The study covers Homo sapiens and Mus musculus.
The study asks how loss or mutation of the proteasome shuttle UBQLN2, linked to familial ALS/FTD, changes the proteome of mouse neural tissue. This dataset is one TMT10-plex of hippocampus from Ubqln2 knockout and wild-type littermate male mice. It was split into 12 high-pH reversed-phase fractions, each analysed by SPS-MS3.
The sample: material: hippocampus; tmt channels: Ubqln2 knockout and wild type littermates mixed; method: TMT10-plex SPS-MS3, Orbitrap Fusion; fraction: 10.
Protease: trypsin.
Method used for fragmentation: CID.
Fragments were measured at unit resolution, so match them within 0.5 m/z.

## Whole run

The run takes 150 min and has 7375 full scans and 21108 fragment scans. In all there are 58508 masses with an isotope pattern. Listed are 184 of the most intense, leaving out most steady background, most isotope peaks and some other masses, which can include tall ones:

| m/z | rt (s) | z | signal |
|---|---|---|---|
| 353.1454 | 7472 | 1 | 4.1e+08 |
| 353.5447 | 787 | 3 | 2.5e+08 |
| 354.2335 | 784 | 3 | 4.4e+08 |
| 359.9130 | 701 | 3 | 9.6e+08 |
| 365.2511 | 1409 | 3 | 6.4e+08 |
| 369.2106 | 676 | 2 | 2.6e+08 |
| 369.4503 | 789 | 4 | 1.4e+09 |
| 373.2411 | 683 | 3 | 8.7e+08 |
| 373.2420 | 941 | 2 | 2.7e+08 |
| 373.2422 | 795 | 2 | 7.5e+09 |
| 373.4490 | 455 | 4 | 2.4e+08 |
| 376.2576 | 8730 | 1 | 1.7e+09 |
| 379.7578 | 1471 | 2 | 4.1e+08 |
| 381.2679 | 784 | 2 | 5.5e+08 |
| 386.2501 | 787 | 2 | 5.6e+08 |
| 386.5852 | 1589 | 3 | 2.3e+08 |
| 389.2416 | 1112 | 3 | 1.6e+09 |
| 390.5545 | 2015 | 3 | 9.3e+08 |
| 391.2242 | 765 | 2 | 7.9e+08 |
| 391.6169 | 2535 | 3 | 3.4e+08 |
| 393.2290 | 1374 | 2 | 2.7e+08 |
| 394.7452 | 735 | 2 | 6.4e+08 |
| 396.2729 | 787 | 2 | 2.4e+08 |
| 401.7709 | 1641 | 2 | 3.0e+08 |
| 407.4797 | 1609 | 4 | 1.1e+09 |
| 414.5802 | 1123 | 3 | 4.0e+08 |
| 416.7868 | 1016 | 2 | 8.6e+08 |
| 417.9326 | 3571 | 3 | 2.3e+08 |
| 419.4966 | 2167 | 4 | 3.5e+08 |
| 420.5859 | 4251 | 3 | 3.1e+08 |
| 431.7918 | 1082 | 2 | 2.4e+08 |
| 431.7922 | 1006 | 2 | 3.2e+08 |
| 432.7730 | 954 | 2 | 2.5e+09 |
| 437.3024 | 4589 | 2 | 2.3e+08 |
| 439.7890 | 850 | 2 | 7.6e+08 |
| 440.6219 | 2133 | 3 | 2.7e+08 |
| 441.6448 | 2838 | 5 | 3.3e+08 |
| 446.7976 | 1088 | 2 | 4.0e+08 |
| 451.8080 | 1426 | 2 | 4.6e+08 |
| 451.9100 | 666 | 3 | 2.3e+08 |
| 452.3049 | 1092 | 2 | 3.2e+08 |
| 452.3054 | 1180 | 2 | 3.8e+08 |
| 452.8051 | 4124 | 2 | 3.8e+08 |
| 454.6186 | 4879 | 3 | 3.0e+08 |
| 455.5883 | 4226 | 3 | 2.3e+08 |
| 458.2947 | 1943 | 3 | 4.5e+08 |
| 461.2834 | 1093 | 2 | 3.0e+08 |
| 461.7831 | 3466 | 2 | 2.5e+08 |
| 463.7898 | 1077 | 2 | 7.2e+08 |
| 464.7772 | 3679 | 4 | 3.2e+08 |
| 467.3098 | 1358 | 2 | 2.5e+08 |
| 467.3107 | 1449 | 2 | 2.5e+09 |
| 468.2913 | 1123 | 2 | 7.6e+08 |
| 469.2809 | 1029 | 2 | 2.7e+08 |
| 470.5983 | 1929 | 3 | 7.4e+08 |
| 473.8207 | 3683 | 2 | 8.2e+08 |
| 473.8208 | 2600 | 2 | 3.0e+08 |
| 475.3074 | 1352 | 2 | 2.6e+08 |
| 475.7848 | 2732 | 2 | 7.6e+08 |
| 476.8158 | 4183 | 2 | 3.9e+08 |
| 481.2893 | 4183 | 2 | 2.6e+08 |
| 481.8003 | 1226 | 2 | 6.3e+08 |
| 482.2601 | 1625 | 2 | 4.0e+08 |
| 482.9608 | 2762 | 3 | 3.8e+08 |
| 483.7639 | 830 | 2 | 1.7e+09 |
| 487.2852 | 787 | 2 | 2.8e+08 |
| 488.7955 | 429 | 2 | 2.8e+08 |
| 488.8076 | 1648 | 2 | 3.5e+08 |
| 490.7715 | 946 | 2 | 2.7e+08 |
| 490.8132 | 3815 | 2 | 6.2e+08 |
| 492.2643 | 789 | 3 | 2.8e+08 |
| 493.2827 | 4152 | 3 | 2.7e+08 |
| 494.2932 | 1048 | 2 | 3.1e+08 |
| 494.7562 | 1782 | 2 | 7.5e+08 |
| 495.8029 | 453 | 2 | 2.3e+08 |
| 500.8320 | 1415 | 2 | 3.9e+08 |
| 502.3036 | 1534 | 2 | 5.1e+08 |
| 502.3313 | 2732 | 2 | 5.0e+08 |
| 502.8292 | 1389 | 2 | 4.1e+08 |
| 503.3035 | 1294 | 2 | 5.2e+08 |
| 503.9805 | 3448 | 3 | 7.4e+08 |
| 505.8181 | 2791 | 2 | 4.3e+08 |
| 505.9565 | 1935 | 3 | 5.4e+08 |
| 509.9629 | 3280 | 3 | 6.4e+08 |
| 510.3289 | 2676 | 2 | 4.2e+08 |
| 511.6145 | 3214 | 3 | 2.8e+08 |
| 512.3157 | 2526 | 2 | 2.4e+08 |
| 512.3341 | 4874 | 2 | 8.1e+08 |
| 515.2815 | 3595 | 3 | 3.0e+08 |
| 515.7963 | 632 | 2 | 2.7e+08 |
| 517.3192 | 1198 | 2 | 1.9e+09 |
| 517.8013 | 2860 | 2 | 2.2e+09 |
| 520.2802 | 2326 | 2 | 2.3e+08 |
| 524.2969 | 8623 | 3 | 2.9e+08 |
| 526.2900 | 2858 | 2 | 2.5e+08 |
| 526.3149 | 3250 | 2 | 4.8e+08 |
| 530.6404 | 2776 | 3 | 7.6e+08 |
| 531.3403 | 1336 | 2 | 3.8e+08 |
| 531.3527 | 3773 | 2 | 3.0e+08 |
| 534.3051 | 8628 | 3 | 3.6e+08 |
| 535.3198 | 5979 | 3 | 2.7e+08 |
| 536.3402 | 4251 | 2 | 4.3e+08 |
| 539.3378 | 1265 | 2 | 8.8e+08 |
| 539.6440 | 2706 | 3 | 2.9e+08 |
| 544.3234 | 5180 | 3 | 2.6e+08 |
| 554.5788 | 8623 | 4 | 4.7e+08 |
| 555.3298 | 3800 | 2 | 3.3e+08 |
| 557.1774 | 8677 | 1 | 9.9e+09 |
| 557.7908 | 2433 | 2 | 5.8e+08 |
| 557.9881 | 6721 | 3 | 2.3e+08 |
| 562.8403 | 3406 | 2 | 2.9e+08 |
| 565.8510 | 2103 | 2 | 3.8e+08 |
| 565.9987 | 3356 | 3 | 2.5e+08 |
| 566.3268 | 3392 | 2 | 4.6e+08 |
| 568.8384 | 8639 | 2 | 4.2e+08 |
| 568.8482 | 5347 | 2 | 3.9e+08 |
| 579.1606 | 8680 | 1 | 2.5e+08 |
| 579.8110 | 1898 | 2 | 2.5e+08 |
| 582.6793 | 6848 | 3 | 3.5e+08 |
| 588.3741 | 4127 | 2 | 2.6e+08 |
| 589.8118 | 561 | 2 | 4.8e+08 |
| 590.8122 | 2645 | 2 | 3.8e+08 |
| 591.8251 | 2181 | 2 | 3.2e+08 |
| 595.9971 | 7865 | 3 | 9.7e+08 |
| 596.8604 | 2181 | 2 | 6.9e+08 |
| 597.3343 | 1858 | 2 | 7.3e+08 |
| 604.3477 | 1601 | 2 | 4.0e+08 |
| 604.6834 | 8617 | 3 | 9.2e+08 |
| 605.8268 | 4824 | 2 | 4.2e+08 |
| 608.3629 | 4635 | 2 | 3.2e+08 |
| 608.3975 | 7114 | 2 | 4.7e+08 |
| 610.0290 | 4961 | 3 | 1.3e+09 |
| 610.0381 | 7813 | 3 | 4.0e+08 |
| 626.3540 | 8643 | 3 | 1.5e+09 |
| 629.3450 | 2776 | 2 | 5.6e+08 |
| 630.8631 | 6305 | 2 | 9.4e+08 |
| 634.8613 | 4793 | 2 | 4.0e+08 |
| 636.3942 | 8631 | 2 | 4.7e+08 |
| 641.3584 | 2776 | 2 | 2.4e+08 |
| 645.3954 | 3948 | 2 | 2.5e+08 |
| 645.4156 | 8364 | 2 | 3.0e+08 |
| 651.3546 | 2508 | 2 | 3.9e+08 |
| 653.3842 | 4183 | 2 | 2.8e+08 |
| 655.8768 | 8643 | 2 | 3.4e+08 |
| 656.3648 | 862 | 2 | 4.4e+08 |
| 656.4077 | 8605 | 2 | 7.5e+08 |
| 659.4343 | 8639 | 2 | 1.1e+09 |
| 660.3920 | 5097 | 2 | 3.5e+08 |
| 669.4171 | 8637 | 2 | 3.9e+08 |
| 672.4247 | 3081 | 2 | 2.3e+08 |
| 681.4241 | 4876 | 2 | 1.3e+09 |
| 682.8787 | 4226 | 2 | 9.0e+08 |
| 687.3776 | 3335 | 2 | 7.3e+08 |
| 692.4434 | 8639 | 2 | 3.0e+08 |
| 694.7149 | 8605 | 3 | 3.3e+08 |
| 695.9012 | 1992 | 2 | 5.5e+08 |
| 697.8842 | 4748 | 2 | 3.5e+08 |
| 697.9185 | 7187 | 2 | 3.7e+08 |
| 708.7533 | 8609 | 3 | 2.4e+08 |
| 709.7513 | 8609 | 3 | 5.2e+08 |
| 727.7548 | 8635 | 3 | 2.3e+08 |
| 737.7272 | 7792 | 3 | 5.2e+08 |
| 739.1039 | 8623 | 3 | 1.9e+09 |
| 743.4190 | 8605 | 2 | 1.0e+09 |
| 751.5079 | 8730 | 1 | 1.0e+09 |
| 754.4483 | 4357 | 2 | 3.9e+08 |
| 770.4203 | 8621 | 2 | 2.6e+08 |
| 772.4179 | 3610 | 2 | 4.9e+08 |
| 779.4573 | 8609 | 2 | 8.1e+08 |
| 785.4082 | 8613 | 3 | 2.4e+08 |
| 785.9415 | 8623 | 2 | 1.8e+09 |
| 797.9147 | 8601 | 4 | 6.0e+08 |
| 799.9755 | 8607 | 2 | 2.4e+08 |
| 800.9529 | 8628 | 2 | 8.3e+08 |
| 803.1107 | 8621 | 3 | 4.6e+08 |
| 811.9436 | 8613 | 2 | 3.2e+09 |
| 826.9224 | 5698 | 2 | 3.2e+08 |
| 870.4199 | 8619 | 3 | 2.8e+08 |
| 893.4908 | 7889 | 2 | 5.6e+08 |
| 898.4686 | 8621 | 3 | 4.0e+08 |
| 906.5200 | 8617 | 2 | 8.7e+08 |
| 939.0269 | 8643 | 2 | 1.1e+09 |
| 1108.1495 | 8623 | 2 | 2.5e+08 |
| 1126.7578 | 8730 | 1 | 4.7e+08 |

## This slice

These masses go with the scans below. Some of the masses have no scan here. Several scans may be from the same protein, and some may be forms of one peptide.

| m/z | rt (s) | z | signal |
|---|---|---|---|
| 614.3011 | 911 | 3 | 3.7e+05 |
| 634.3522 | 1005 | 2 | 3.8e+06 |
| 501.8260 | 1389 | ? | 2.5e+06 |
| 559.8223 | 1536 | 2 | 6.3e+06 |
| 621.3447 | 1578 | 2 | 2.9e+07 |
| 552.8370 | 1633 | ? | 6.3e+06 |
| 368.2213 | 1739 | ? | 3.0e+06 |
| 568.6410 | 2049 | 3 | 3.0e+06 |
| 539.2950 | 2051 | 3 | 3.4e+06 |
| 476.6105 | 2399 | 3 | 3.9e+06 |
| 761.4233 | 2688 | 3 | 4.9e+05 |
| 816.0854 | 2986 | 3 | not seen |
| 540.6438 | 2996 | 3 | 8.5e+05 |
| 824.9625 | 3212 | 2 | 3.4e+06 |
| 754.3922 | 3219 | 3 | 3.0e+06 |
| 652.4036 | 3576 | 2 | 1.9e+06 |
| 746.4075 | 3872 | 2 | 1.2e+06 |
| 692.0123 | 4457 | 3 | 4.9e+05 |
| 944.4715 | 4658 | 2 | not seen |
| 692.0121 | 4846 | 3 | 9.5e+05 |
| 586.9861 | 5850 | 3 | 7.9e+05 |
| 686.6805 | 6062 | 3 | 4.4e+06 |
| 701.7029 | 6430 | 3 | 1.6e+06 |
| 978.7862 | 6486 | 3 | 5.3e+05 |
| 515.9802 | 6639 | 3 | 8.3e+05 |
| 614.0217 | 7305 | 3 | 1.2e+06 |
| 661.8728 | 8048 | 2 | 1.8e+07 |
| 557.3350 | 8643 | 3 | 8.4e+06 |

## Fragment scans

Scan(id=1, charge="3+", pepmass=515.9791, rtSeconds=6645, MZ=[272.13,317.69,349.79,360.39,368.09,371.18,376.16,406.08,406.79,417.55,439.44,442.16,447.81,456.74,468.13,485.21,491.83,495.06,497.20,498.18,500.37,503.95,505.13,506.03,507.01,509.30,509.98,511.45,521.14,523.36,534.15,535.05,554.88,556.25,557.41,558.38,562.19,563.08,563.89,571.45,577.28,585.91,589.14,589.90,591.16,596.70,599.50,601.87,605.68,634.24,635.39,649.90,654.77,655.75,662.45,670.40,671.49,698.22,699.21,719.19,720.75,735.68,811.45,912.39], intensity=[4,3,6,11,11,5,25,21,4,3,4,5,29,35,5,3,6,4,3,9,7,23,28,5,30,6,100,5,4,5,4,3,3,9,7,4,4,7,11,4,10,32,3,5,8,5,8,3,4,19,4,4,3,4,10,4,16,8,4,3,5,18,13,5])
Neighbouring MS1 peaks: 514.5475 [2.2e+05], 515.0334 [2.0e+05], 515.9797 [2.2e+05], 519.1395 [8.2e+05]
Peptide: [TMT6plex]-LINQLTEEK[TMT6plex]
Probability correct: 75%
Other possibilities: [TMT6plex]-K[TMT6plex]SHTEEK[TMT6plex] 20%
The fragments do not clearly separate these candidates.
Source protein: A-kinase anchor protein 9 (Akap9, Q70FJ1), if the peptide is right
Annotation (best match): 376.16 -> y1+, 505.13 -> y2+, 634.24 -> y3+, 368.09 -> y4++, 698.22 -> b4+, 811.45 -> b5+, 406.08 -> b5++, 912.39 -> b6+, 456.74 -> b6++, 585.91 -> b8++, 447.81 -> b6-H2O++, 509.98 -> precursor-H2O+++, 506.03 -> y2+ iso1, 635.39 -> y3+ iso1, 699.21 -> b4+ iso1

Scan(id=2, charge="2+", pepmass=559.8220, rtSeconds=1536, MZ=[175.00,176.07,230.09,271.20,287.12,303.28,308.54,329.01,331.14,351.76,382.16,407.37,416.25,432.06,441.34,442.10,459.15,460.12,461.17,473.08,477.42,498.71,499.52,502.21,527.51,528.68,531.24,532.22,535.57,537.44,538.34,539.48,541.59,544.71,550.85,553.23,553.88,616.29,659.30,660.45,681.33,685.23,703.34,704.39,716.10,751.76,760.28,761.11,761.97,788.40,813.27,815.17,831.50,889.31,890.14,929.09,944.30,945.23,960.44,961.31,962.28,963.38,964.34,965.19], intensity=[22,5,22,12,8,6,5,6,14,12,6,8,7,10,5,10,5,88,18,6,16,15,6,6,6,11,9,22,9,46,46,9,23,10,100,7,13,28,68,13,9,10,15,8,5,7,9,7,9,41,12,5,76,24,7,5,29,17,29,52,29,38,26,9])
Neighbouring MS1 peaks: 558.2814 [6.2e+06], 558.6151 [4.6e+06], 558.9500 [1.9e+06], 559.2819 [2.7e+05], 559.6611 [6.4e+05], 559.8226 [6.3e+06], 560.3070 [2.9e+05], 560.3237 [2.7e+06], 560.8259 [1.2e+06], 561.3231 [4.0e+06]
Peptide: [TMT6plex]-TEVGSQLR
Probability correct: 98%
Other possibilities: none in contention
Source protein: Vascular cell adhesion protein 1 (Vcam1, P29533)
Annotation: 175.00 -> y1+, 416.25 -> y3+, 659.30 -> y6+, 788.40 -> y7+, 331.14 -> b1+, 460.12 -> b2+, 616.29 -> b4+, 703.34 -> b5+, 831.50 -> b6+, 442.10 -> b2-H2O+, 685.23 -> b5-H2O+, 813.27 -> b6-H2O+, 303.28 -> a1+, 531.24 -> a3+, 550.85 -> precursor-H2O++, 461.17 -> b2+ iso1, 660.45 -> y6+ iso1, 704.39 -> b5+ iso1

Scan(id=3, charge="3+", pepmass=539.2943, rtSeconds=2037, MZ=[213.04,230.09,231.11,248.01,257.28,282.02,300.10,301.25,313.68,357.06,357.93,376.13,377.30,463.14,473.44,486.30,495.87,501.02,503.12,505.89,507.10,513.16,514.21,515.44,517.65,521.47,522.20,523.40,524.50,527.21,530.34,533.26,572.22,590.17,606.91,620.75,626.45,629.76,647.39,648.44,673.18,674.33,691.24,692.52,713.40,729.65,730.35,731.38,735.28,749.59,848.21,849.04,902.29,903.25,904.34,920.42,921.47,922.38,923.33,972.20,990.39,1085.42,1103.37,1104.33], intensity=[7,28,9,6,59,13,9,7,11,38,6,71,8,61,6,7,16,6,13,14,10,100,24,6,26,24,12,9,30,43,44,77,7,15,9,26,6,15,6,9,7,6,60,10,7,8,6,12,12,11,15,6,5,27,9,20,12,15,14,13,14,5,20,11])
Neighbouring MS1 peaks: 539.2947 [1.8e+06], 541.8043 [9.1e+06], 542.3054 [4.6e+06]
Peptide: [TMT6plex]-GSESTPDSLHK[TMT6plex]
Probability correct: 99%
Other possibilities: none in contention
Source protein: Liprin-alpha-3 (Ppfia3, P60469)
Annotation: 376.13 -> y1+, 513.16 -> y2+, 257.28 -> y2++, 626.45 -> y3+, 313.68 -> y3++, 713.40 -> y4+, 357.06 -> y4++, 463.14 -> y6++, 503.12 -> b3+, 590.17 -> b4+, 691.24 -> b5+, 903.25 -> b7+, 990.39 -> b8+, 495.87 -> b8++, 1103.37 -> b9+, 620.75 -> b10++, 572.22 -> b4-H2O+, 673.18 -> b5-H2O+, 1085.42 -> b9-H2O+, 533.26 -> precursor-H2O+++, 377.30 -> y1+ iso1, 514.21 -> y2+ iso1, 904.34 -> b7+ iso1, 1104.33 -> b9+ iso1

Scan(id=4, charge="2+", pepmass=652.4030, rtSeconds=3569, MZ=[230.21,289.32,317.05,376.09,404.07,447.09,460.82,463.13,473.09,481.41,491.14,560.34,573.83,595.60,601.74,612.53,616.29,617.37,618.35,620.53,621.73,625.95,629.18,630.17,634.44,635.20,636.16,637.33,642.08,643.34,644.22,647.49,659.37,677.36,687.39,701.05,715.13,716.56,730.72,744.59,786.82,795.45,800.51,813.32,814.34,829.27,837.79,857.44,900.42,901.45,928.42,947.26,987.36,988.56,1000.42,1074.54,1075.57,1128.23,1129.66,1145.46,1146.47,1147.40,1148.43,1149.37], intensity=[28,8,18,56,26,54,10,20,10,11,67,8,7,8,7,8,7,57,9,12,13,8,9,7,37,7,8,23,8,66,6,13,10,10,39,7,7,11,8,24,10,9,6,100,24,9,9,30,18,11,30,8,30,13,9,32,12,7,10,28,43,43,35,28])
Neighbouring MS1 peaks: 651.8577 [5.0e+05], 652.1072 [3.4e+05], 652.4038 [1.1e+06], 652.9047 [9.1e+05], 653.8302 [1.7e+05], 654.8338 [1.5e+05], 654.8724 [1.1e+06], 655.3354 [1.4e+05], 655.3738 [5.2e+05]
Peptide: [TMT6plex]-SSSPVGLAK[TMT6plex]
Probability correct: 99%
Other possibilities: none in contention
Source protein: Eukaryotic translation initiation factor 4E transporter (Eif4enif1, Q9EST3)
Annotation: 447.09 -> y2+, 560.34 -> y3+, 617.37 -> y4+, 716.56 -> y5+, 813.32 -> y6+, 900.42 -> y7+, 987.36 -> y8+, 317.05 -> b1+, 404.07 -> b2+, 491.14 -> b3+, 687.39 -> b5+, 857.44 -> b7+, 928.42 -> b8+, 473.09 -> b3-H2O+, 289.32 -> a1+, 463.13 -> a3+, 376.09 -> y1+ or a2+, 643.34 -> precursor-H2O++, 618.35 -> y4+ iso1, 814.34 -> y6+ iso1, 901.45 -> y7+ iso1, 988.56 -> y8+ iso1

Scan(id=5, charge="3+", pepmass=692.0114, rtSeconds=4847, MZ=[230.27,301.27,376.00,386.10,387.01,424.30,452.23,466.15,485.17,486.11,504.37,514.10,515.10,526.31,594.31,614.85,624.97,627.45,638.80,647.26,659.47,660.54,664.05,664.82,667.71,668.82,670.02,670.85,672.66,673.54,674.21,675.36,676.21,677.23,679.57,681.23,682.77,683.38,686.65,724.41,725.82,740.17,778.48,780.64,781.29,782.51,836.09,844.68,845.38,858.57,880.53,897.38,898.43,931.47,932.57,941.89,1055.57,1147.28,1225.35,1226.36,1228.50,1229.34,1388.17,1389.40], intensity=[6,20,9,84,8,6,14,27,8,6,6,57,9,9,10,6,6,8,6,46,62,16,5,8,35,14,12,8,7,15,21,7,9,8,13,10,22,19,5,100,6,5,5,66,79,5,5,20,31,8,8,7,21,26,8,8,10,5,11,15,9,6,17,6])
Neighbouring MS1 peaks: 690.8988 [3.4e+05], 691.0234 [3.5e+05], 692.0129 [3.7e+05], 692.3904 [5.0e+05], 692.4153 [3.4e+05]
Peptide: [TMT6plex]-APGGAC[Carbamidomethyl]MQNAM[Oxidation]LLQPNR
Probability correct: 85%
Other possibilities: none in contention
Source protein: ADP-ribosylhydrolase ARH1 (Adprh, P54923)
Annotation: 386.10 -> y3+, 514.10 -> y4+, 627.45 -> y5+, 740.17 -> y6+, 301.27 -> b1+, 594.31 -> b10++, 667.71 -> b11++, 724.41 -> b12++, 781.29 -> b13++, 845.38 -> b14++, 387.01 -> y3+ iso1, 515.10 -> y4+ iso1

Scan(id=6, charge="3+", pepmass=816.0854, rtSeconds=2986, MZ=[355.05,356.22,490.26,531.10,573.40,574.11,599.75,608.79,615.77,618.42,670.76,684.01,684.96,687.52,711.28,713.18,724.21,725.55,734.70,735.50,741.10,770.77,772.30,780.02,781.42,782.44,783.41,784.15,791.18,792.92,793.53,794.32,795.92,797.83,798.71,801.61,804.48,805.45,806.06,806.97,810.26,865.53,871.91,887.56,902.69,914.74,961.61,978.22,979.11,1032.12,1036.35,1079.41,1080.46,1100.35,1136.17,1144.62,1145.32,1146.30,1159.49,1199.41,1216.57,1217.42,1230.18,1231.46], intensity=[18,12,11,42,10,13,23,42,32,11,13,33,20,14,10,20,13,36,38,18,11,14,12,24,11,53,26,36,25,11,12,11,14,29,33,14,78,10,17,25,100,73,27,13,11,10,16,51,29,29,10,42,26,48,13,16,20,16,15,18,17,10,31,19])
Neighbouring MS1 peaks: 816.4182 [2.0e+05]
Peptide: [TMT6plex]-ENTIQSEQAHTLC[Carbamidomethyl]SQNK[TMT6plex]
Probability correct: 99%
Other possibilities: none in contention
Source protein: A-kinase anchor protein 9 (Akap9, Q70FJ1)
Annotation: 490.26 -> y2+, 865.53 -> y5+, 978.22 -> y6+, 1079.41 -> y7+, 1216.57 -> y8+, 608.79 -> y8++, 574.11 -> b3+, 1159.49 -> b8+, 615.77 -> b9++, 684.01 -> b10++, 734.70 -> b11++, 791.18 -> b12++, 914.74 -> b14++, 782.44 -> b12-H2O++, 810.26 -> precursor-H2O+++, 979.11 -> y6+ iso1, 1080.46 -> y7+ iso1, 1217.42 -> y8+ iso1

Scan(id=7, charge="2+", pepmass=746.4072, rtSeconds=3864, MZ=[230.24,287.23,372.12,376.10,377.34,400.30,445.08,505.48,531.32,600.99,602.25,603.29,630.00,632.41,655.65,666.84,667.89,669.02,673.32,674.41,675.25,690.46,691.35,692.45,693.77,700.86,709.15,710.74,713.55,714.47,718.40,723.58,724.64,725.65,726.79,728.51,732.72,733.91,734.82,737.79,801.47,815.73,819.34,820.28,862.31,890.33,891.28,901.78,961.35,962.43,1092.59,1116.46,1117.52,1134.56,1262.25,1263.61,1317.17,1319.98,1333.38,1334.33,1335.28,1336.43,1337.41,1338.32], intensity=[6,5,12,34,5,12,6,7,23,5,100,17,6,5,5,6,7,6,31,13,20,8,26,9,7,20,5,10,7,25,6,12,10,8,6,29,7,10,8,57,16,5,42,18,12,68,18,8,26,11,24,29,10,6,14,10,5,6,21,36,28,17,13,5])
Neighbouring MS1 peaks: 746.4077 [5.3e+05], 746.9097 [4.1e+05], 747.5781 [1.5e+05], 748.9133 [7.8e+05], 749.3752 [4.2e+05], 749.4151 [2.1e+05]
Peptide: [TMT6plex]-GLMC[Carbamidomethyl]QAPEK[TMT6plex]
Probability correct: 99%
Other possibilities: none in contention
Source protein: Leucine-rich repeat transmembrane protein FLRT3 (Flrt3, Q8BGT1)
Annotation: 376.10 -> y1+, 505.48 -> y2+, 602.25 -> y3+, 673.32 -> y4+, 801.47 -> y5+, 961.35 -> y6+, 1092.59 -> y7+, 287.23 -> b1+, 400.30 -> b2+, 531.32 -> b3+, 691.35 -> b4+, 819.34 -> b5+, 890.33 -> b6+, 1116.46 -> b8+, 372.12 -> a2+, 737.79 -> precursor-H2O++, 603.29 -> y3+ iso1, 674.41 -> y4+ iso1, 692.45 -> b4+ iso1, 820.28 -> b5+ iso1, 891.28 -> b6+ iso1, 962.43 -> y6+ iso1, 1117.52 -> b8+ iso1

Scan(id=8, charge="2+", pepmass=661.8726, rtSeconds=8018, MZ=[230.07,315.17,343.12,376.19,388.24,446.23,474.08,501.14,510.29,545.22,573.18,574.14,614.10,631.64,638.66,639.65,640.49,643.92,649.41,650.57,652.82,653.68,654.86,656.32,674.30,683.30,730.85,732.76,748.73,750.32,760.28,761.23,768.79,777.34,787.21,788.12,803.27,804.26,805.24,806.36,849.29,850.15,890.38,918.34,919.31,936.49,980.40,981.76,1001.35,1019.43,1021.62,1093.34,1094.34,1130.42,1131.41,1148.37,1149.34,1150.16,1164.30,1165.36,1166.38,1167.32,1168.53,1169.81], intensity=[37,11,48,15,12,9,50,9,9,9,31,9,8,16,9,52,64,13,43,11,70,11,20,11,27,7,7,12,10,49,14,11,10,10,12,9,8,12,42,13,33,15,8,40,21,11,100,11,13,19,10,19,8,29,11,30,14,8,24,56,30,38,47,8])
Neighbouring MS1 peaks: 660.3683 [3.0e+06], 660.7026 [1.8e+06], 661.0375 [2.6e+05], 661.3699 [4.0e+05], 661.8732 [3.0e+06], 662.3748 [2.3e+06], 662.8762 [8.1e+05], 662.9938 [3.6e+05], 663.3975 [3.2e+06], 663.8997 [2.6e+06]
Peptide: [TMT6plex]-LMVTMLTER
Probability correct: 99%
Other possibilities: none in contention
Source protein: Liprin-alpha-3 (Ppfia3, P60469)
Annotation: 649.41 -> y5+, 750.32 -> y6+, 849.29 -> y7+, 980.40 -> y8+, 343.12 -> b1+, 474.08 -> b2+, 573.18 -> b3+, 674.30 -> b4+, 805.24 -> b5+, 918.34 -> b6+, 1019.43 -> b7+, 1148.37 -> b8+, 501.14 -> y4-NH3+, 656.32 -> b4-H2O+, 787.21 -> b5-H2O+, 1001.35 -> b7-H2O+, 1130.42 -> b8-H2O+, 315.17 -> a1+, 446.23 -> a2+, 545.22 -> a3+, 652.82 -> precursor-H2O++, 574.14 -> b3+ iso1, 650.57 -> y5+ iso1, 806.36 -> b5+ iso1, 850.15 -> y7+ iso1, 919.31 -> b6+ iso1, 1131.41 -> b8-H2O+ iso1, 1149.34 -> b8+ iso1

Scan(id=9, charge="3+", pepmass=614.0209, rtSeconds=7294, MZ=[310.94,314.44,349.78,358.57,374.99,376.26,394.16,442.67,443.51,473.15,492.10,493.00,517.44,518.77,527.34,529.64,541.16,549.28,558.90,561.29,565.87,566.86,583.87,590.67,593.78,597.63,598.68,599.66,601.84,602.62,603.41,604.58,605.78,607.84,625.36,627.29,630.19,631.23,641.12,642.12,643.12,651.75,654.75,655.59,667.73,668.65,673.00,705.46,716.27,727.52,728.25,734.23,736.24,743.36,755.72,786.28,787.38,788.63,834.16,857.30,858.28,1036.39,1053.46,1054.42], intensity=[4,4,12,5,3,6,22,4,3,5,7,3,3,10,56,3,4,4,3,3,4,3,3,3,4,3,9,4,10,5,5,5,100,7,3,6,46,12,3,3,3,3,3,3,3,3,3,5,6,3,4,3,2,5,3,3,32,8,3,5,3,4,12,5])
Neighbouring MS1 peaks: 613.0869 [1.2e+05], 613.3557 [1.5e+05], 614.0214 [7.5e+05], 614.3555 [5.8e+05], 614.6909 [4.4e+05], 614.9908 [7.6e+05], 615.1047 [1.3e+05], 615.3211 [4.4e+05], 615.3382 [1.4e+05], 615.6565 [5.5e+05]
Peptide: [TMT6plex]-NSLTAAPVNLPGTSLR
Probability correct: 99%
Other possibilities: none in contention
Source protein: Leucine-rich repeat transmembrane protein FLRT3 (Flrt3, Q8BGT1)
Annotation: 630.19 -> y6+, 743.36 -> y7+, 857.30 -> y8+, 1053.46 -> y10+, 527.34 -> y10++, 598.68 -> y12++, 716.27 -> b5+, 787.38 -> b6+, 394.16 -> b6++, 605.78 -> b10++, 627.29 -> b4-H2O+, 349.78 -> b5-H2O++, 518.77 -> y10-NH3++ or y10-H2O++, 631.23 -> y6+ iso1, 858.28 -> y8+ iso1, 1054.42 -> y10+ iso1

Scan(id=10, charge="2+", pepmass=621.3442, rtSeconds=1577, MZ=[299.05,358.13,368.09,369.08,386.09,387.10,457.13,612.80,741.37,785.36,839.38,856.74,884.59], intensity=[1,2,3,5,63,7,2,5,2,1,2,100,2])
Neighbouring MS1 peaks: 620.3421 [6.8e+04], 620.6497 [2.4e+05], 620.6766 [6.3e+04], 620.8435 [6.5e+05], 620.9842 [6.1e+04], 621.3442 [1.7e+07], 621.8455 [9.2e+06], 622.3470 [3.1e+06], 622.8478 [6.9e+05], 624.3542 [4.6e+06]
Peptide: [TMT6plex]-QVNGIDPNR
Probability correct: 99%
Other possibilities: none in contention
Source protein: Syntaxin-binding protein 6 (Stxbp6, Q8R3T5)
Annotation: 386.09 -> y3+, 358.13 -> b1+, 457.13 -> b2+, 741.37 -> b5+, 856.74 -> b6+, 368.09 -> y3-H2O+, 369.08 -> y3-NH3+, 839.38 -> b6-NH3+, 387.10 -> y3+ iso1

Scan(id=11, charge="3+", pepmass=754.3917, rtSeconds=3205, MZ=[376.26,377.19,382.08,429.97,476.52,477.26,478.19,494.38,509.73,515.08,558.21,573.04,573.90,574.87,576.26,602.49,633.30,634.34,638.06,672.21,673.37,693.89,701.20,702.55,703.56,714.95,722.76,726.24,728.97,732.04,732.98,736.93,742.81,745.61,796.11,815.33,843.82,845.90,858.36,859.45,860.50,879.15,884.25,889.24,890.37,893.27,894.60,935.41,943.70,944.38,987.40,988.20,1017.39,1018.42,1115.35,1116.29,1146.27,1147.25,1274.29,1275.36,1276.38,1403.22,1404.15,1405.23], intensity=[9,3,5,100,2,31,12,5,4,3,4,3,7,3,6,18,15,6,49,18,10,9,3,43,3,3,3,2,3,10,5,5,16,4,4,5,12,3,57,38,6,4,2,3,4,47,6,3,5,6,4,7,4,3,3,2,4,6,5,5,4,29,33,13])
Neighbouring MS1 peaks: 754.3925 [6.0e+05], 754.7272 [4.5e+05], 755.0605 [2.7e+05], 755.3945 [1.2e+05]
Peptide: [TMT6plex]-QNTVGC[Carbamidomethyl]GAEGAEPQGVTK[TMT6plex]
Probability correct: 99%
Other possibilities: none in contention
Source protein: Fructosamine-3-kinase (Fn3k, Q9ER35)
Annotation: 376.26 -> y1+, 477.26 -> y2+, 576.26 -> y3+, 633.30 -> y4+, 858.36 -> y6+, 429.97 -> y6++, 987.40 -> y7+, 672.21 -> b4+, 889.24 -> b6+, 1017.39 -> b8+, 573.90 -> b9++, 602.49 -> b10++, 638.06 -> b11++, 702.55 -> b12++, 843.82 -> b15++, 893.27 -> b16++, 377.19 -> y1+ iso1, 478.19 -> y2+ iso1, 634.34 -> y4+ iso1, 673.37 -> b4+ iso1, 859.45 -> y6+ iso1, 1018.42 -> b8+ iso1

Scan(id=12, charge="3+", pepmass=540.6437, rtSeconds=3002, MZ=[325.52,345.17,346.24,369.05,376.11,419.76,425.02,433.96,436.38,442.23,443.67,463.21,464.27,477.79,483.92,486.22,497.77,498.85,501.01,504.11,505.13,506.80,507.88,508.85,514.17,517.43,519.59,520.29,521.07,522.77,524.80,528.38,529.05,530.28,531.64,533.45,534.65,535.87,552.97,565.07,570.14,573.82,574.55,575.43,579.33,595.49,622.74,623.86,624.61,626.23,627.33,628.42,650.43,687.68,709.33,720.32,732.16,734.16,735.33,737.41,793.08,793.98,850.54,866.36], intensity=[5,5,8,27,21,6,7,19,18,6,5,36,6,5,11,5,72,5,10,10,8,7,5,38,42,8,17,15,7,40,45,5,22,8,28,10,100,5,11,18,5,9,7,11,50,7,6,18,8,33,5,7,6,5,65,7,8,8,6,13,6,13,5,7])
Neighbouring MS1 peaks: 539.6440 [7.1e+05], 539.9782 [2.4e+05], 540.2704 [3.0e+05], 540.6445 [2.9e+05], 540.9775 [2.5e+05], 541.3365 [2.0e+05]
Peptide: [TMT6plex]-LVHASEQYSK[TMT6plex]
Probability correct: 99%
Other possibilities: none in contention
Source protein: Catenin delta-2 (Ctnnd2, O35927)
Annotation: 376.11 -> y1+, 463.21 -> y2+, 626.23 -> y3+, 650.43 -> b4+, 737.41 -> b5+, 433.96 -> b6++, 497.77 -> b7++, 622.74 -> b9++, 579.33 -> b3+ or b8++, 534.65 -> precursor-H2O+++, 464.27 -> y2+ iso1, 627.33 -> y3+ iso1

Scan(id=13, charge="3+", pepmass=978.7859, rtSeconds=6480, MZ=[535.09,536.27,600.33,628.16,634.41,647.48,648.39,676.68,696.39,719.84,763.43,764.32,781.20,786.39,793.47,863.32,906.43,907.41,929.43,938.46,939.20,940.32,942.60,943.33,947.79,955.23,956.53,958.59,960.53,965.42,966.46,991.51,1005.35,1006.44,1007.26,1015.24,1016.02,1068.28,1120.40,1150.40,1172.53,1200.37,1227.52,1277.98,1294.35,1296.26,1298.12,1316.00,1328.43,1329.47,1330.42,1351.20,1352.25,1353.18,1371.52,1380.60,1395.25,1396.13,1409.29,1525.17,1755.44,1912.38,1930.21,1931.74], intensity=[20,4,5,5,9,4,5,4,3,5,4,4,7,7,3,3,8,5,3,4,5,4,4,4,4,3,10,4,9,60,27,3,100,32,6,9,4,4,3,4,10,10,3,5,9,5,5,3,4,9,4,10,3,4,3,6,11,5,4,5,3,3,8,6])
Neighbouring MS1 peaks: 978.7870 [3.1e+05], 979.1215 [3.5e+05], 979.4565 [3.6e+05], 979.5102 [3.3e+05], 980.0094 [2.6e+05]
Peptide: [TMT6plex]-QC[Carbamidomethyl]SSTLVPGSYSSGPEEGTFVC[Carbamidomethyl]AER
Probability correct: 99%
Other possibilities: none in contention
Source protein: MICAL-like protein 1 (Micall1, Q8BGT6)
Annotation: 535.09 -> y4+, 634.41 -> y5+, 781.20 -> y6+, 939.20 -> y8+, 1068.28 -> y9+, 1294.35 -> y11+, 1351.20 -> y12+, 719.84 -> y13++, 965.42 -> y18++, 1015.24 -> y19++, 906.43 -> b6+, 1005.35 -> b7+, 1316.00 -> b23++, 1380.60 -> b24++, 956.53 -> y18-H2O++, 1371.52 -> b24-H2O++, 536.27 -> y4+ iso1, 907.41 -> b6+ iso1, 940.32 -> y8+ iso1, 1006.44 -> b7+ iso1, 1352.25 -> y12+ iso1

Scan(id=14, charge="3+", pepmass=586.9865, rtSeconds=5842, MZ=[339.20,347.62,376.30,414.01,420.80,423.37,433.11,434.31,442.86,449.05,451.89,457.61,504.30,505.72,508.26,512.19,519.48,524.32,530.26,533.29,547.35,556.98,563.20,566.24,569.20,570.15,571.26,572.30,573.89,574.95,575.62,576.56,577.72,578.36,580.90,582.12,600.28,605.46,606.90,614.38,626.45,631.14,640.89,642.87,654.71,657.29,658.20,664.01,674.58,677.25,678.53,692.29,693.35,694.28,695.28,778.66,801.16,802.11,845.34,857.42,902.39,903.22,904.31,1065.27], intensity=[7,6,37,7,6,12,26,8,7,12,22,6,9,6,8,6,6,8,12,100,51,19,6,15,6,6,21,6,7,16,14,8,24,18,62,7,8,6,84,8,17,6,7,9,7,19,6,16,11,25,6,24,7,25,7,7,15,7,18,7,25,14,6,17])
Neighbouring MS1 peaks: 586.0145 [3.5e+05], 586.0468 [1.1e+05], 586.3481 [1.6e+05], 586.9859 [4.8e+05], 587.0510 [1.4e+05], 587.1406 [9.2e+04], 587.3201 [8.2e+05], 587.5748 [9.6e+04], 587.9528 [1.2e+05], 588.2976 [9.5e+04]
Peptide: [TMT6plex]-SAAGDTLGYFNGK[TMT6plex]
Probability correct: 99%
Other possibilities: none in contention
Source protein: ADP-ribosylhydrolase ARH1 (Adprh, P54923)
Annotation: 376.30 -> y1+, 433.11 -> y2+, 547.35 -> y3+, 694.28 -> y4+, 347.62 -> y4++, 857.42 -> y5+, 457.61 -> y6++, 631.14 -> b5+, 845.34 -> b7+, 423.37 -> b7++, 902.39 -> b8+, 451.89 -> b8++, 1065.27 -> b9+, 533.29 -> b9++, 606.90 -> b10++, 664.01 -> b11++, 692.29 -> b12++, 530.26 -> y3-NH3+, 677.25 -> y4-NH3+ or y11-H2O++, 580.90 -> precursor-H2O+++, 434.31 -> y2+ iso1, 695.28 -> y4+ iso1, 903.22 -> b8+ iso1

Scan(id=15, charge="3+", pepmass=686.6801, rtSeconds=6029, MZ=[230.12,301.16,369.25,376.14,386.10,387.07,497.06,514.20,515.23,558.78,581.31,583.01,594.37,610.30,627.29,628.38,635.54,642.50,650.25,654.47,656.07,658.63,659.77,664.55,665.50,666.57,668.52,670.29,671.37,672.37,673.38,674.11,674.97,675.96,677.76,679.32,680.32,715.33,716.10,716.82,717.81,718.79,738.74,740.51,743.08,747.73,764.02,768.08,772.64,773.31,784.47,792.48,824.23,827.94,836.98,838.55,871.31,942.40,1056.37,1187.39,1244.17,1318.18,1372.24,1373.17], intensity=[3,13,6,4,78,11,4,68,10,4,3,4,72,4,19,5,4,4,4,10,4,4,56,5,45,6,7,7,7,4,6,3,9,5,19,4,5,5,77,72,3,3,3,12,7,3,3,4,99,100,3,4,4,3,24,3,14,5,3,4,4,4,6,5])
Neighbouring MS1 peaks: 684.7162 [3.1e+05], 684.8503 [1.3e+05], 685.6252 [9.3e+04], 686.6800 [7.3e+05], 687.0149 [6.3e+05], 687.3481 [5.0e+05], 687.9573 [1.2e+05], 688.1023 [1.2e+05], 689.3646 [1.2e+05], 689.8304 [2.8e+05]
Compared with scan 5, this peptide measures about 15.99 Da lighter. Recurring here: that scan's b1+, b10++, y3+, y4+, y5+ and y6+. Shifted by that mass, divided by the ion's charge: scan 5's b11++ to 659.77, b12++ to 716.10, b13++ to 773.31, b14++ to 836.98.
Peptide: [TMT6plex]-APGGAC[Carbamidomethyl]MQNAMLLQPNR
Probability correct: 99%
Other possibilities: none in contention
Source protein: ADP-ribosylhydrolase ARH1 (Adprh, P54923)
Annotation: 386.10 -> y3+, 514.20 -> y4+, 627.29 -> y5+, 740.51 -> y6+, 871.31 -> y7+, 1056.37 -> y9+, 301.16 -> b1+, 558.78 -> b9++, 1187.39 -> b10+, 594.37 -> b10++, 659.77 -> b11++, 716.10 -> b12++, 773.31 -> b13++, 836.98 -> b14++, 610.30 -> y5-NH3+, 827.94 -> b14-H2O++, 715.33 -> a6+, 387.07 -> y3+ iso1, 515.23 -> y4+ iso1, 628.38 -> y5+ iso1

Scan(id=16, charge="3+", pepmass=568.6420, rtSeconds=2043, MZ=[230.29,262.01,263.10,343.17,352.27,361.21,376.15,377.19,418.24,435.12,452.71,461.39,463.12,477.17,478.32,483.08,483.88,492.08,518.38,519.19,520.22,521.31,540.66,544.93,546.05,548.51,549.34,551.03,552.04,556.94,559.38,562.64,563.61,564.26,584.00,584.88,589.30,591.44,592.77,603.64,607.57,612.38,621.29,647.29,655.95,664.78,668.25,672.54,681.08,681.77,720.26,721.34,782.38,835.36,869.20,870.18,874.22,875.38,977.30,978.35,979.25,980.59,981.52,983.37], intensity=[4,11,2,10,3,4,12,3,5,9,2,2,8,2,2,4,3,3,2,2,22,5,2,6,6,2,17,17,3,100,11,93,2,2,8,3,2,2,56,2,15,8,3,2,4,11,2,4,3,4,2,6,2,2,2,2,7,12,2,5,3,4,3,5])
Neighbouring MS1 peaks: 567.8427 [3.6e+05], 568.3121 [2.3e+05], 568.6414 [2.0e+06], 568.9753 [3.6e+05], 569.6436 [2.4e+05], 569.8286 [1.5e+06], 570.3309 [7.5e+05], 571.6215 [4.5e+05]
Peptide: [TMT6plex]-LPGGNNSNNSGSK[TMT6plex]
Probability correct: 99%
Other possibilities: none in contention
Source protein: Catenin delta-2 (Ctnnd2, O35927)
Annotation: 376.15 -> y1+, 463.12 -> y2+, 520.22 -> y3+, 721.34 -> y5+, 835.36 -> y6+, 418.24 -> y6++, 343.17 -> b1+, 668.25 -> b5+, 782.38 -> b6+, 435.12 -> b7++, 983.37 -> b8+, 549.34 -> b9++, 592.77 -> b10++, 621.29 -> b11++, 664.78 -> b12++, 589.30 -> y4-H2O+, 584.00 -> b10-H2O++, 612.38 -> b11-H2O++, 562.64 -> precursor-H2O+++, 377.19 -> y1+ iso1, 521.31 -> y3+ iso1

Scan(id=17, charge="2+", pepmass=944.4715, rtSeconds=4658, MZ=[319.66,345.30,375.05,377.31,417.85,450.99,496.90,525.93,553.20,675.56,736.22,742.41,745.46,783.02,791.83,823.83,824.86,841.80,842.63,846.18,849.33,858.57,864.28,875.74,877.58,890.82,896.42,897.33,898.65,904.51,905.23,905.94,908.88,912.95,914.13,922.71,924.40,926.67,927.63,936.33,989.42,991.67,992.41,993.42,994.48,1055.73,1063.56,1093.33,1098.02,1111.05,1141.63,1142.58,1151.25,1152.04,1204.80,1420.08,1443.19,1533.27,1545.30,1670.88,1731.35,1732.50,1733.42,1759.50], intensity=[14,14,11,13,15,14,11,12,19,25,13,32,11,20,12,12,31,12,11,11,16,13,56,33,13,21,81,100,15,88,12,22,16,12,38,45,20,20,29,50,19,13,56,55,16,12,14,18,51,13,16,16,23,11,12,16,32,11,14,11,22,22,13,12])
Peptide: unknown

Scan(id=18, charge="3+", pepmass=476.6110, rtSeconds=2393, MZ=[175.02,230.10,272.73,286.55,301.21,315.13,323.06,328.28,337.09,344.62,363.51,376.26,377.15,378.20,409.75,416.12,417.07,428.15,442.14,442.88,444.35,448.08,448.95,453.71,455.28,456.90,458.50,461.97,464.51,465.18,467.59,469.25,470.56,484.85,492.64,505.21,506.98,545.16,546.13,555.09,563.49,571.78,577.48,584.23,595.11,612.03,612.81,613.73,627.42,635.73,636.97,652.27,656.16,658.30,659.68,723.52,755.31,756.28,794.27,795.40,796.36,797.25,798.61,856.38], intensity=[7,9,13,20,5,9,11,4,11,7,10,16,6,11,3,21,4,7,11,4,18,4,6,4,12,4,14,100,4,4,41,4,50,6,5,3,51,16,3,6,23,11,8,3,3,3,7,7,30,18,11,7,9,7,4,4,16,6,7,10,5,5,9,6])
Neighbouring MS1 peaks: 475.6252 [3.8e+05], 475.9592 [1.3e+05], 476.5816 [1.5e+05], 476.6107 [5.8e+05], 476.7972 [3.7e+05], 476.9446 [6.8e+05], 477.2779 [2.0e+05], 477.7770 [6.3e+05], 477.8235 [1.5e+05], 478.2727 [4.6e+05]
Peptide: [TMT6plex]-RGETPLELQR
Probability correct: 99%
Other possibilities: none in contention
Source protein: UBX domain-containing protein 2B (Ubxn2b, Q0KL01)
Annotation: 175.02 -> y1+, 416.12 -> y3+, 545.16 -> y4+, 658.30 -> y5+, 755.31 -> y6+, 378.20 -> y6++, 856.38 -> y7+, 286.55 -> b3++, 337.09 -> b4++, 442.14 -> b6++, 506.98 -> b7++, 563.49 -> b8++, 627.42 -> b9++, 656.16 -> b4-NH3+, 470.56 -> precursor-H2O+++, 417.07 -> y3+ iso1, 546.13 -> y4+ iso1, 756.28 -> y6+ iso1

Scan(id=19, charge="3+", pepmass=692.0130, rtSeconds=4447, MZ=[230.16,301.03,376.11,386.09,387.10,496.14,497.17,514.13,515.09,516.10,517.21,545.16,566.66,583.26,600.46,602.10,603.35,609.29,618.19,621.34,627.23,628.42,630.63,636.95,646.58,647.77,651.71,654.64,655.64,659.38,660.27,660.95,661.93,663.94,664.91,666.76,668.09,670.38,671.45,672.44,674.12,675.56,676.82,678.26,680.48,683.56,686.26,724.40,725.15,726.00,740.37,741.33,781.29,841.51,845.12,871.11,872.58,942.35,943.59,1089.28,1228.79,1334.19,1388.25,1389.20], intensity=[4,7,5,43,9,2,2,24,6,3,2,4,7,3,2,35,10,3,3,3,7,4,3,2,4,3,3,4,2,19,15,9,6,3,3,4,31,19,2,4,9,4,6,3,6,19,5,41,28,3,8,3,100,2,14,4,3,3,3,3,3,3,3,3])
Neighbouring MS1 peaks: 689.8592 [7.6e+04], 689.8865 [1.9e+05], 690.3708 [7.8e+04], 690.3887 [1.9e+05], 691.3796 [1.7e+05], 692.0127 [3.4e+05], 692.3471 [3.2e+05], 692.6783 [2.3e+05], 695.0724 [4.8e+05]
Same precursor as scan 5, but 7 min earlier. A modification may sit on another residue here, which would move the fragments between the two sites. Shared peaks include that scan's b11++, b12++, b13++, b14++, y3+, y4+, y5+ and y6+.
Peptide: [TMT6plex]-APGGAC[Carbamidomethyl]M[Oxidation]QNAMLLQPNR
Probability correct: 99%
Other possibilities: none in contention
Source protein: ADP-ribosylhydrolase ARH1 (Adprh, P54923)
Annotation: 386.09 -> y3+, 514.13 -> y4+, 627.23 -> y5+, 740.37 -> y6+, 942.35 -> y8+, 301.03 -> b1+, 583.26 -> b5+, 566.66 -> b9++, 602.10 -> b10++, 668.09 -> b11++, 724.40 -> b12++, 781.29 -> b13++, 845.12 -> b14++, 496.14 -> y4-H2O+, 609.29 -> y5-H2O+, 725.15 -> b6-H2O+, 387.10 -> y3+ iso1, 515.09 -> y4+ iso1, 628.42 -> y5+ iso1, 726.00 -> b6-H2O+ iso1, 741.33 -> y6+ iso1

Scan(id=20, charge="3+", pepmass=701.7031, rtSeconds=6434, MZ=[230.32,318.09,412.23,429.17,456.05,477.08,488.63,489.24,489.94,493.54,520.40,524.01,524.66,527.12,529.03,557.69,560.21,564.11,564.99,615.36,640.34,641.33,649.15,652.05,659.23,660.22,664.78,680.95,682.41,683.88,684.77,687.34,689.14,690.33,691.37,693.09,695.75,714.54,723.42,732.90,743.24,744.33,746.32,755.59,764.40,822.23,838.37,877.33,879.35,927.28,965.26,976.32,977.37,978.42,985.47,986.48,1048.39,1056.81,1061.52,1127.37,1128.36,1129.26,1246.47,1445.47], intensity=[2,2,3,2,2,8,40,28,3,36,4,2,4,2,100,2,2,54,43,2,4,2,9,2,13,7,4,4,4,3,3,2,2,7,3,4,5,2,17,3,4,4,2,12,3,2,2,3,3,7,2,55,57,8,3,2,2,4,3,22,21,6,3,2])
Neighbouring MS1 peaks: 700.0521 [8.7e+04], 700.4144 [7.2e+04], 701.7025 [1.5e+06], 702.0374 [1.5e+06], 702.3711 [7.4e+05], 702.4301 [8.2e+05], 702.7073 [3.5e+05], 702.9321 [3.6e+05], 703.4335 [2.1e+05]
Peptide: [TMT6plex]-VLDGELEAAPGYPQSTAR
Probability correct: 90%
Other possibilities: none in contention
Source protein: Matrix metalloproteinase-17 (Mmp17, Q9R0S3)
Annotation: 659.23 -> y6+, 879.35 -> y8+, 976.32 -> y9+, 488.63 -> y9++, 680.95 -> y13++, 743.24 -> b5+, 985.47 -> b7+, 493.54 -> b7++, 1127.37 -> b9+, 564.11 -> b9++, 838.37 -> b6-H2O+, 529.03 -> a3+, 695.75 -> precursor-H2O+++, 986.48 -> b7+ iso1

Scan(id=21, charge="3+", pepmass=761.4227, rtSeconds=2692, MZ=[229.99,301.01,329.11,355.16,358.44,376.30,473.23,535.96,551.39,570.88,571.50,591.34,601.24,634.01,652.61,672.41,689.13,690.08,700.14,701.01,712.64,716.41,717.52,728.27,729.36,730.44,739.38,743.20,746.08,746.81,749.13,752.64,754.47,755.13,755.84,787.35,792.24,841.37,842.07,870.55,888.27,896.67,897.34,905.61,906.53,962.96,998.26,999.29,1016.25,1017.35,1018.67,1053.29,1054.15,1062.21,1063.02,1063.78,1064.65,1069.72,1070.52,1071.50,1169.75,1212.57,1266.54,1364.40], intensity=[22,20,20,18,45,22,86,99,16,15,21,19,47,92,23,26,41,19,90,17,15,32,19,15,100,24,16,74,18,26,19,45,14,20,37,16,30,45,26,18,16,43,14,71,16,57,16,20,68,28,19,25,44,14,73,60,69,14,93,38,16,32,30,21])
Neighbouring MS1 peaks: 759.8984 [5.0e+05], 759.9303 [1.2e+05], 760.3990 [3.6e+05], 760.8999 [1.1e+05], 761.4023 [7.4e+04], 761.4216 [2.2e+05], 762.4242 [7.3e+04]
Peptide: [TMT6plex]-QN[Deamidated]QVSTQPVPQEPSRK[TMT6plex]
Probability correct: 65%
Other possibilities: [TMT6plex]-Q[Deamidated]NQVSTQPVPQEPSRK[TMT6plex] 25%
Too few site-determining ions to place the modification firmly.
Source protein: Catenin delta-2 (Ctnnd2, O35927)
Annotation (best match): 376.30 -> y1+, 716.41 -> y4+, 1070.52 -> y7+, 535.96 -> y7++, 1169.75 -> y8+, 1266.54 -> y9+, 634.01 -> y9++, 792.24 -> y12++, 841.37 -> y13++, 905.61 -> y14++, 962.96 -> y15++, 473.23 -> b2+, 601.24 -> b3+, 787.35 -> b5+, 888.27 -> b6+, 1212.57 -> b9+, 739.38 -> y11-H2O++, 717.52 -> y4+ iso1, 1071.50 -> y7+ iso1

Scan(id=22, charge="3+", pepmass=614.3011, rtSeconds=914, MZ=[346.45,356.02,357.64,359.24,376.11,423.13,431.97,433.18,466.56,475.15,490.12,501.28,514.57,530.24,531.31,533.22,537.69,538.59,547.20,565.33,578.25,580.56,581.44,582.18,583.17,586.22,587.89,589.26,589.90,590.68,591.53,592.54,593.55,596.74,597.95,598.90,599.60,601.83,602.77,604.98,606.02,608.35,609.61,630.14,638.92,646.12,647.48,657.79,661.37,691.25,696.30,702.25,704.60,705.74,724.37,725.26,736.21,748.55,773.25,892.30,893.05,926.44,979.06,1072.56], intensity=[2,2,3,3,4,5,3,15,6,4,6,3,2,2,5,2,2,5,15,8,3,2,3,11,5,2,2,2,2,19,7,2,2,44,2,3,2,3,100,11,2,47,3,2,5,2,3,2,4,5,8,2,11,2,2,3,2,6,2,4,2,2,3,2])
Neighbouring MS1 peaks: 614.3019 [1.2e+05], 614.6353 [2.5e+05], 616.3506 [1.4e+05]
Peptide: [TMT6plex]-DSVC[Carbamidomethyl]SNSNSNNGK[TMT6plex]
Probability correct: 99%
Other possibilities: none in contention
Source protein: OTU domain-containing protein 7A (Otud7a, Q8R554)
Annotation: 376.11 -> y1+, 433.18 -> y2+, 661.37 -> y4+, 475.15 -> y7++, 531.31 -> b3+, 691.25 -> b4+, 892.30 -> b6+, 590.68 -> b9++, 704.60 -> b11++, 547.20 -> y3+ or b8++, 582.18 -> b9-H2O++ or b9-NH3++, 608.35 -> precursor-H2O+++

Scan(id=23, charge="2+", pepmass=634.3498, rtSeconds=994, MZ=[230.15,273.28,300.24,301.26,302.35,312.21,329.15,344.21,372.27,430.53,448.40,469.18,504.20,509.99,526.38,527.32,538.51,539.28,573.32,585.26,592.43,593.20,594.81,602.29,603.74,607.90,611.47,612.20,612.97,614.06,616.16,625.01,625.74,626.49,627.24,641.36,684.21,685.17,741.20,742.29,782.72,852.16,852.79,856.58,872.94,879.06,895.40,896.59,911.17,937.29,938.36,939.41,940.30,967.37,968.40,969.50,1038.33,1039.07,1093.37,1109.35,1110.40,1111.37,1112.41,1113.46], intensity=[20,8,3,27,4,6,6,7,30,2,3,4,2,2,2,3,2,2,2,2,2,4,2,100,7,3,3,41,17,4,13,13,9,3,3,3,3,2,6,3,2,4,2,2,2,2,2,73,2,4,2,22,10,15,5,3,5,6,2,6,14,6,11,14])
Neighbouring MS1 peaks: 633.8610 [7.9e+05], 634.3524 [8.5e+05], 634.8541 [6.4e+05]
Peptide: [TMT6plex]-AAPGTGGPTPGR
Probability correct: 99%
Other possibilities: none in contention
Source protein: OTU domain-containing protein 7A (Otud7a, Q8R554)
Annotation: 329.15 -> y3+, 527.32 -> y5+, 641.36 -> y7+, 896.59 -> y10+, 967.37 -> y11+, 301.26 -> b1+, 372.27 -> b2+, 469.18 -> b3+, 526.38 -> b4+, 627.24 -> b5+, 684.21 -> b6+, 939.41 -> b9+, 273.28 -> a1+, 344.21 -> a2+, 625.01 -> precursor-H2O++, 940.30 -> b9+ iso1, 968.40 -> y11+ iso1

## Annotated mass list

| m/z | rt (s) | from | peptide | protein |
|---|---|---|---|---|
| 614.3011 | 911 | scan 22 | [TMT6plex]-DSVC[Carbamidomethyl]SNSNSNNGK[TMT6plex] | Otud7a |
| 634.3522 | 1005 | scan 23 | [TMT6plex]-AAPGTGGPTPGR | Otud7a |
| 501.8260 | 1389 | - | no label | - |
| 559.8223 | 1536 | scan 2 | [TMT6plex]-TEVGSQLR | Vcam1 |
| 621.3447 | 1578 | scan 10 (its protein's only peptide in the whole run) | [TMT6plex]-QVNGIDPNR | Stxbp6 (rests on one peptide) |
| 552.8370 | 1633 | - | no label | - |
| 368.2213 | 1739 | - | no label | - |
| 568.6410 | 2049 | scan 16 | [TMT6plex]-LPGGNNSNNSGSK[TMT6plex] | Ctnnd2 |
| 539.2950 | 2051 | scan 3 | [TMT6plex]-GSESTPDSLHK[TMT6plex] | Ppfia3 |
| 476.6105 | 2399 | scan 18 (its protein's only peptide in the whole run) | [TMT6plex]-RGETPLELQR | Ubxn2b (rests on one peptide) |
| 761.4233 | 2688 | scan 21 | [TMT6plex]-QN[Deamidated]QVSTQPVPQEPSRK[TMT6plex] (site uncertain) | Ctnnd2 |
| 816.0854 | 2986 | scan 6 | [TMT6plex]-ENTIQSEQAHTLC[Carbamidomethyl]SQNK[TMT6plex] | Akap9 |
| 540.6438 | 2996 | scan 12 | [TMT6plex]-LVHASEQYSK[TMT6plex] | Ctnnd2 |
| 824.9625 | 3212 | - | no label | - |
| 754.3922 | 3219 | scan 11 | [TMT6plex]-QNTVGC[Carbamidomethyl]GAEGAEPQGVTK[TMT6plex] | Fn3k |
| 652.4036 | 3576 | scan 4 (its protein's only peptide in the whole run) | [TMT6plex]-SSSPVGLAK[TMT6plex] | Eif4enif1 (rests on one peptide) |
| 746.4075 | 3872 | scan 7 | [TMT6plex]-GLMC[Carbamidomethyl]QAPEK[TMT6plex] | Flrt3 |
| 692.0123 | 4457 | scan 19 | [TMT6plex]-APGGAC[Carbamidomethyl]M[Oxidation]QNAMLLQPNR | Adprh |
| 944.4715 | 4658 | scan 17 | no label | - |
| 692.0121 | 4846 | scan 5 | [TMT6plex]-APGGAC[Carbamidomethyl]MQNAM[Oxidation]LLQPNR | Adprh |
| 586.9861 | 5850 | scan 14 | [TMT6plex]-SAAGDTLGYFNGK[TMT6plex] | Adprh |
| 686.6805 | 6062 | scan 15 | [TMT6plex]-APGGAC[Carbamidomethyl]MQNAMLLQPNR | Adprh |
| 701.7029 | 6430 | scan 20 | [TMT6plex]-VLDGELEAAPGYPQSTAR | Mmp17 |
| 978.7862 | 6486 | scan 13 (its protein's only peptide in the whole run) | [TMT6plex]-QC[Carbamidomethyl]SSTLVPGSYSSGPEEGTFVC[Carbamidomethyl]AER | Micall1 (rests on one peptide) |
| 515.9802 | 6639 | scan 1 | [TMT6plex]-LINQLTEEK[TMT6plex] (uncertain) | Akap9, if the peptide is right |
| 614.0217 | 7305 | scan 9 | [TMT6plex]-NSLTAAPVNLPGTSLR | Flrt3 |
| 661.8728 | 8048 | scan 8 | [TMT6plex]-LMVTMLTER | Ppfia3 |
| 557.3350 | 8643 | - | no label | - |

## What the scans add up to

- Scans 3 and 8: 2 peptides of Liprin-alpha-3 (Ppfia3, P60469). These scans cover residues 31-39 and 746-756 of its 1194 residues.
- Scans 5, 14, 15 and 19: 2 peptides of ADP-ribosylhydrolase ARH1 (Adprh, P54923). These scans cover residues 16-28 and 103-119 of its 362 residues.
- Scans 7 and 9: 2 peptides of Leucine-rich repeat transmembrane protein FLRT3 (Flrt3, Q8BGT1). These scans cover residues 235-250 and 331-339 of its 649 residues.
- Scans 12, 16 and 21: 3 peptides of Catenin delta-2 (Ctnnd2, O35927). These scans cover residues 362-371, 963-975 and 1159-1174 of its 1247 residues.
- Scans 22 and 23: 2 peptides of OTU domain-containing protein 7A (Otud7a, Q8R554). These scans cover residues 482-494 and 759-770 of its 926 residues.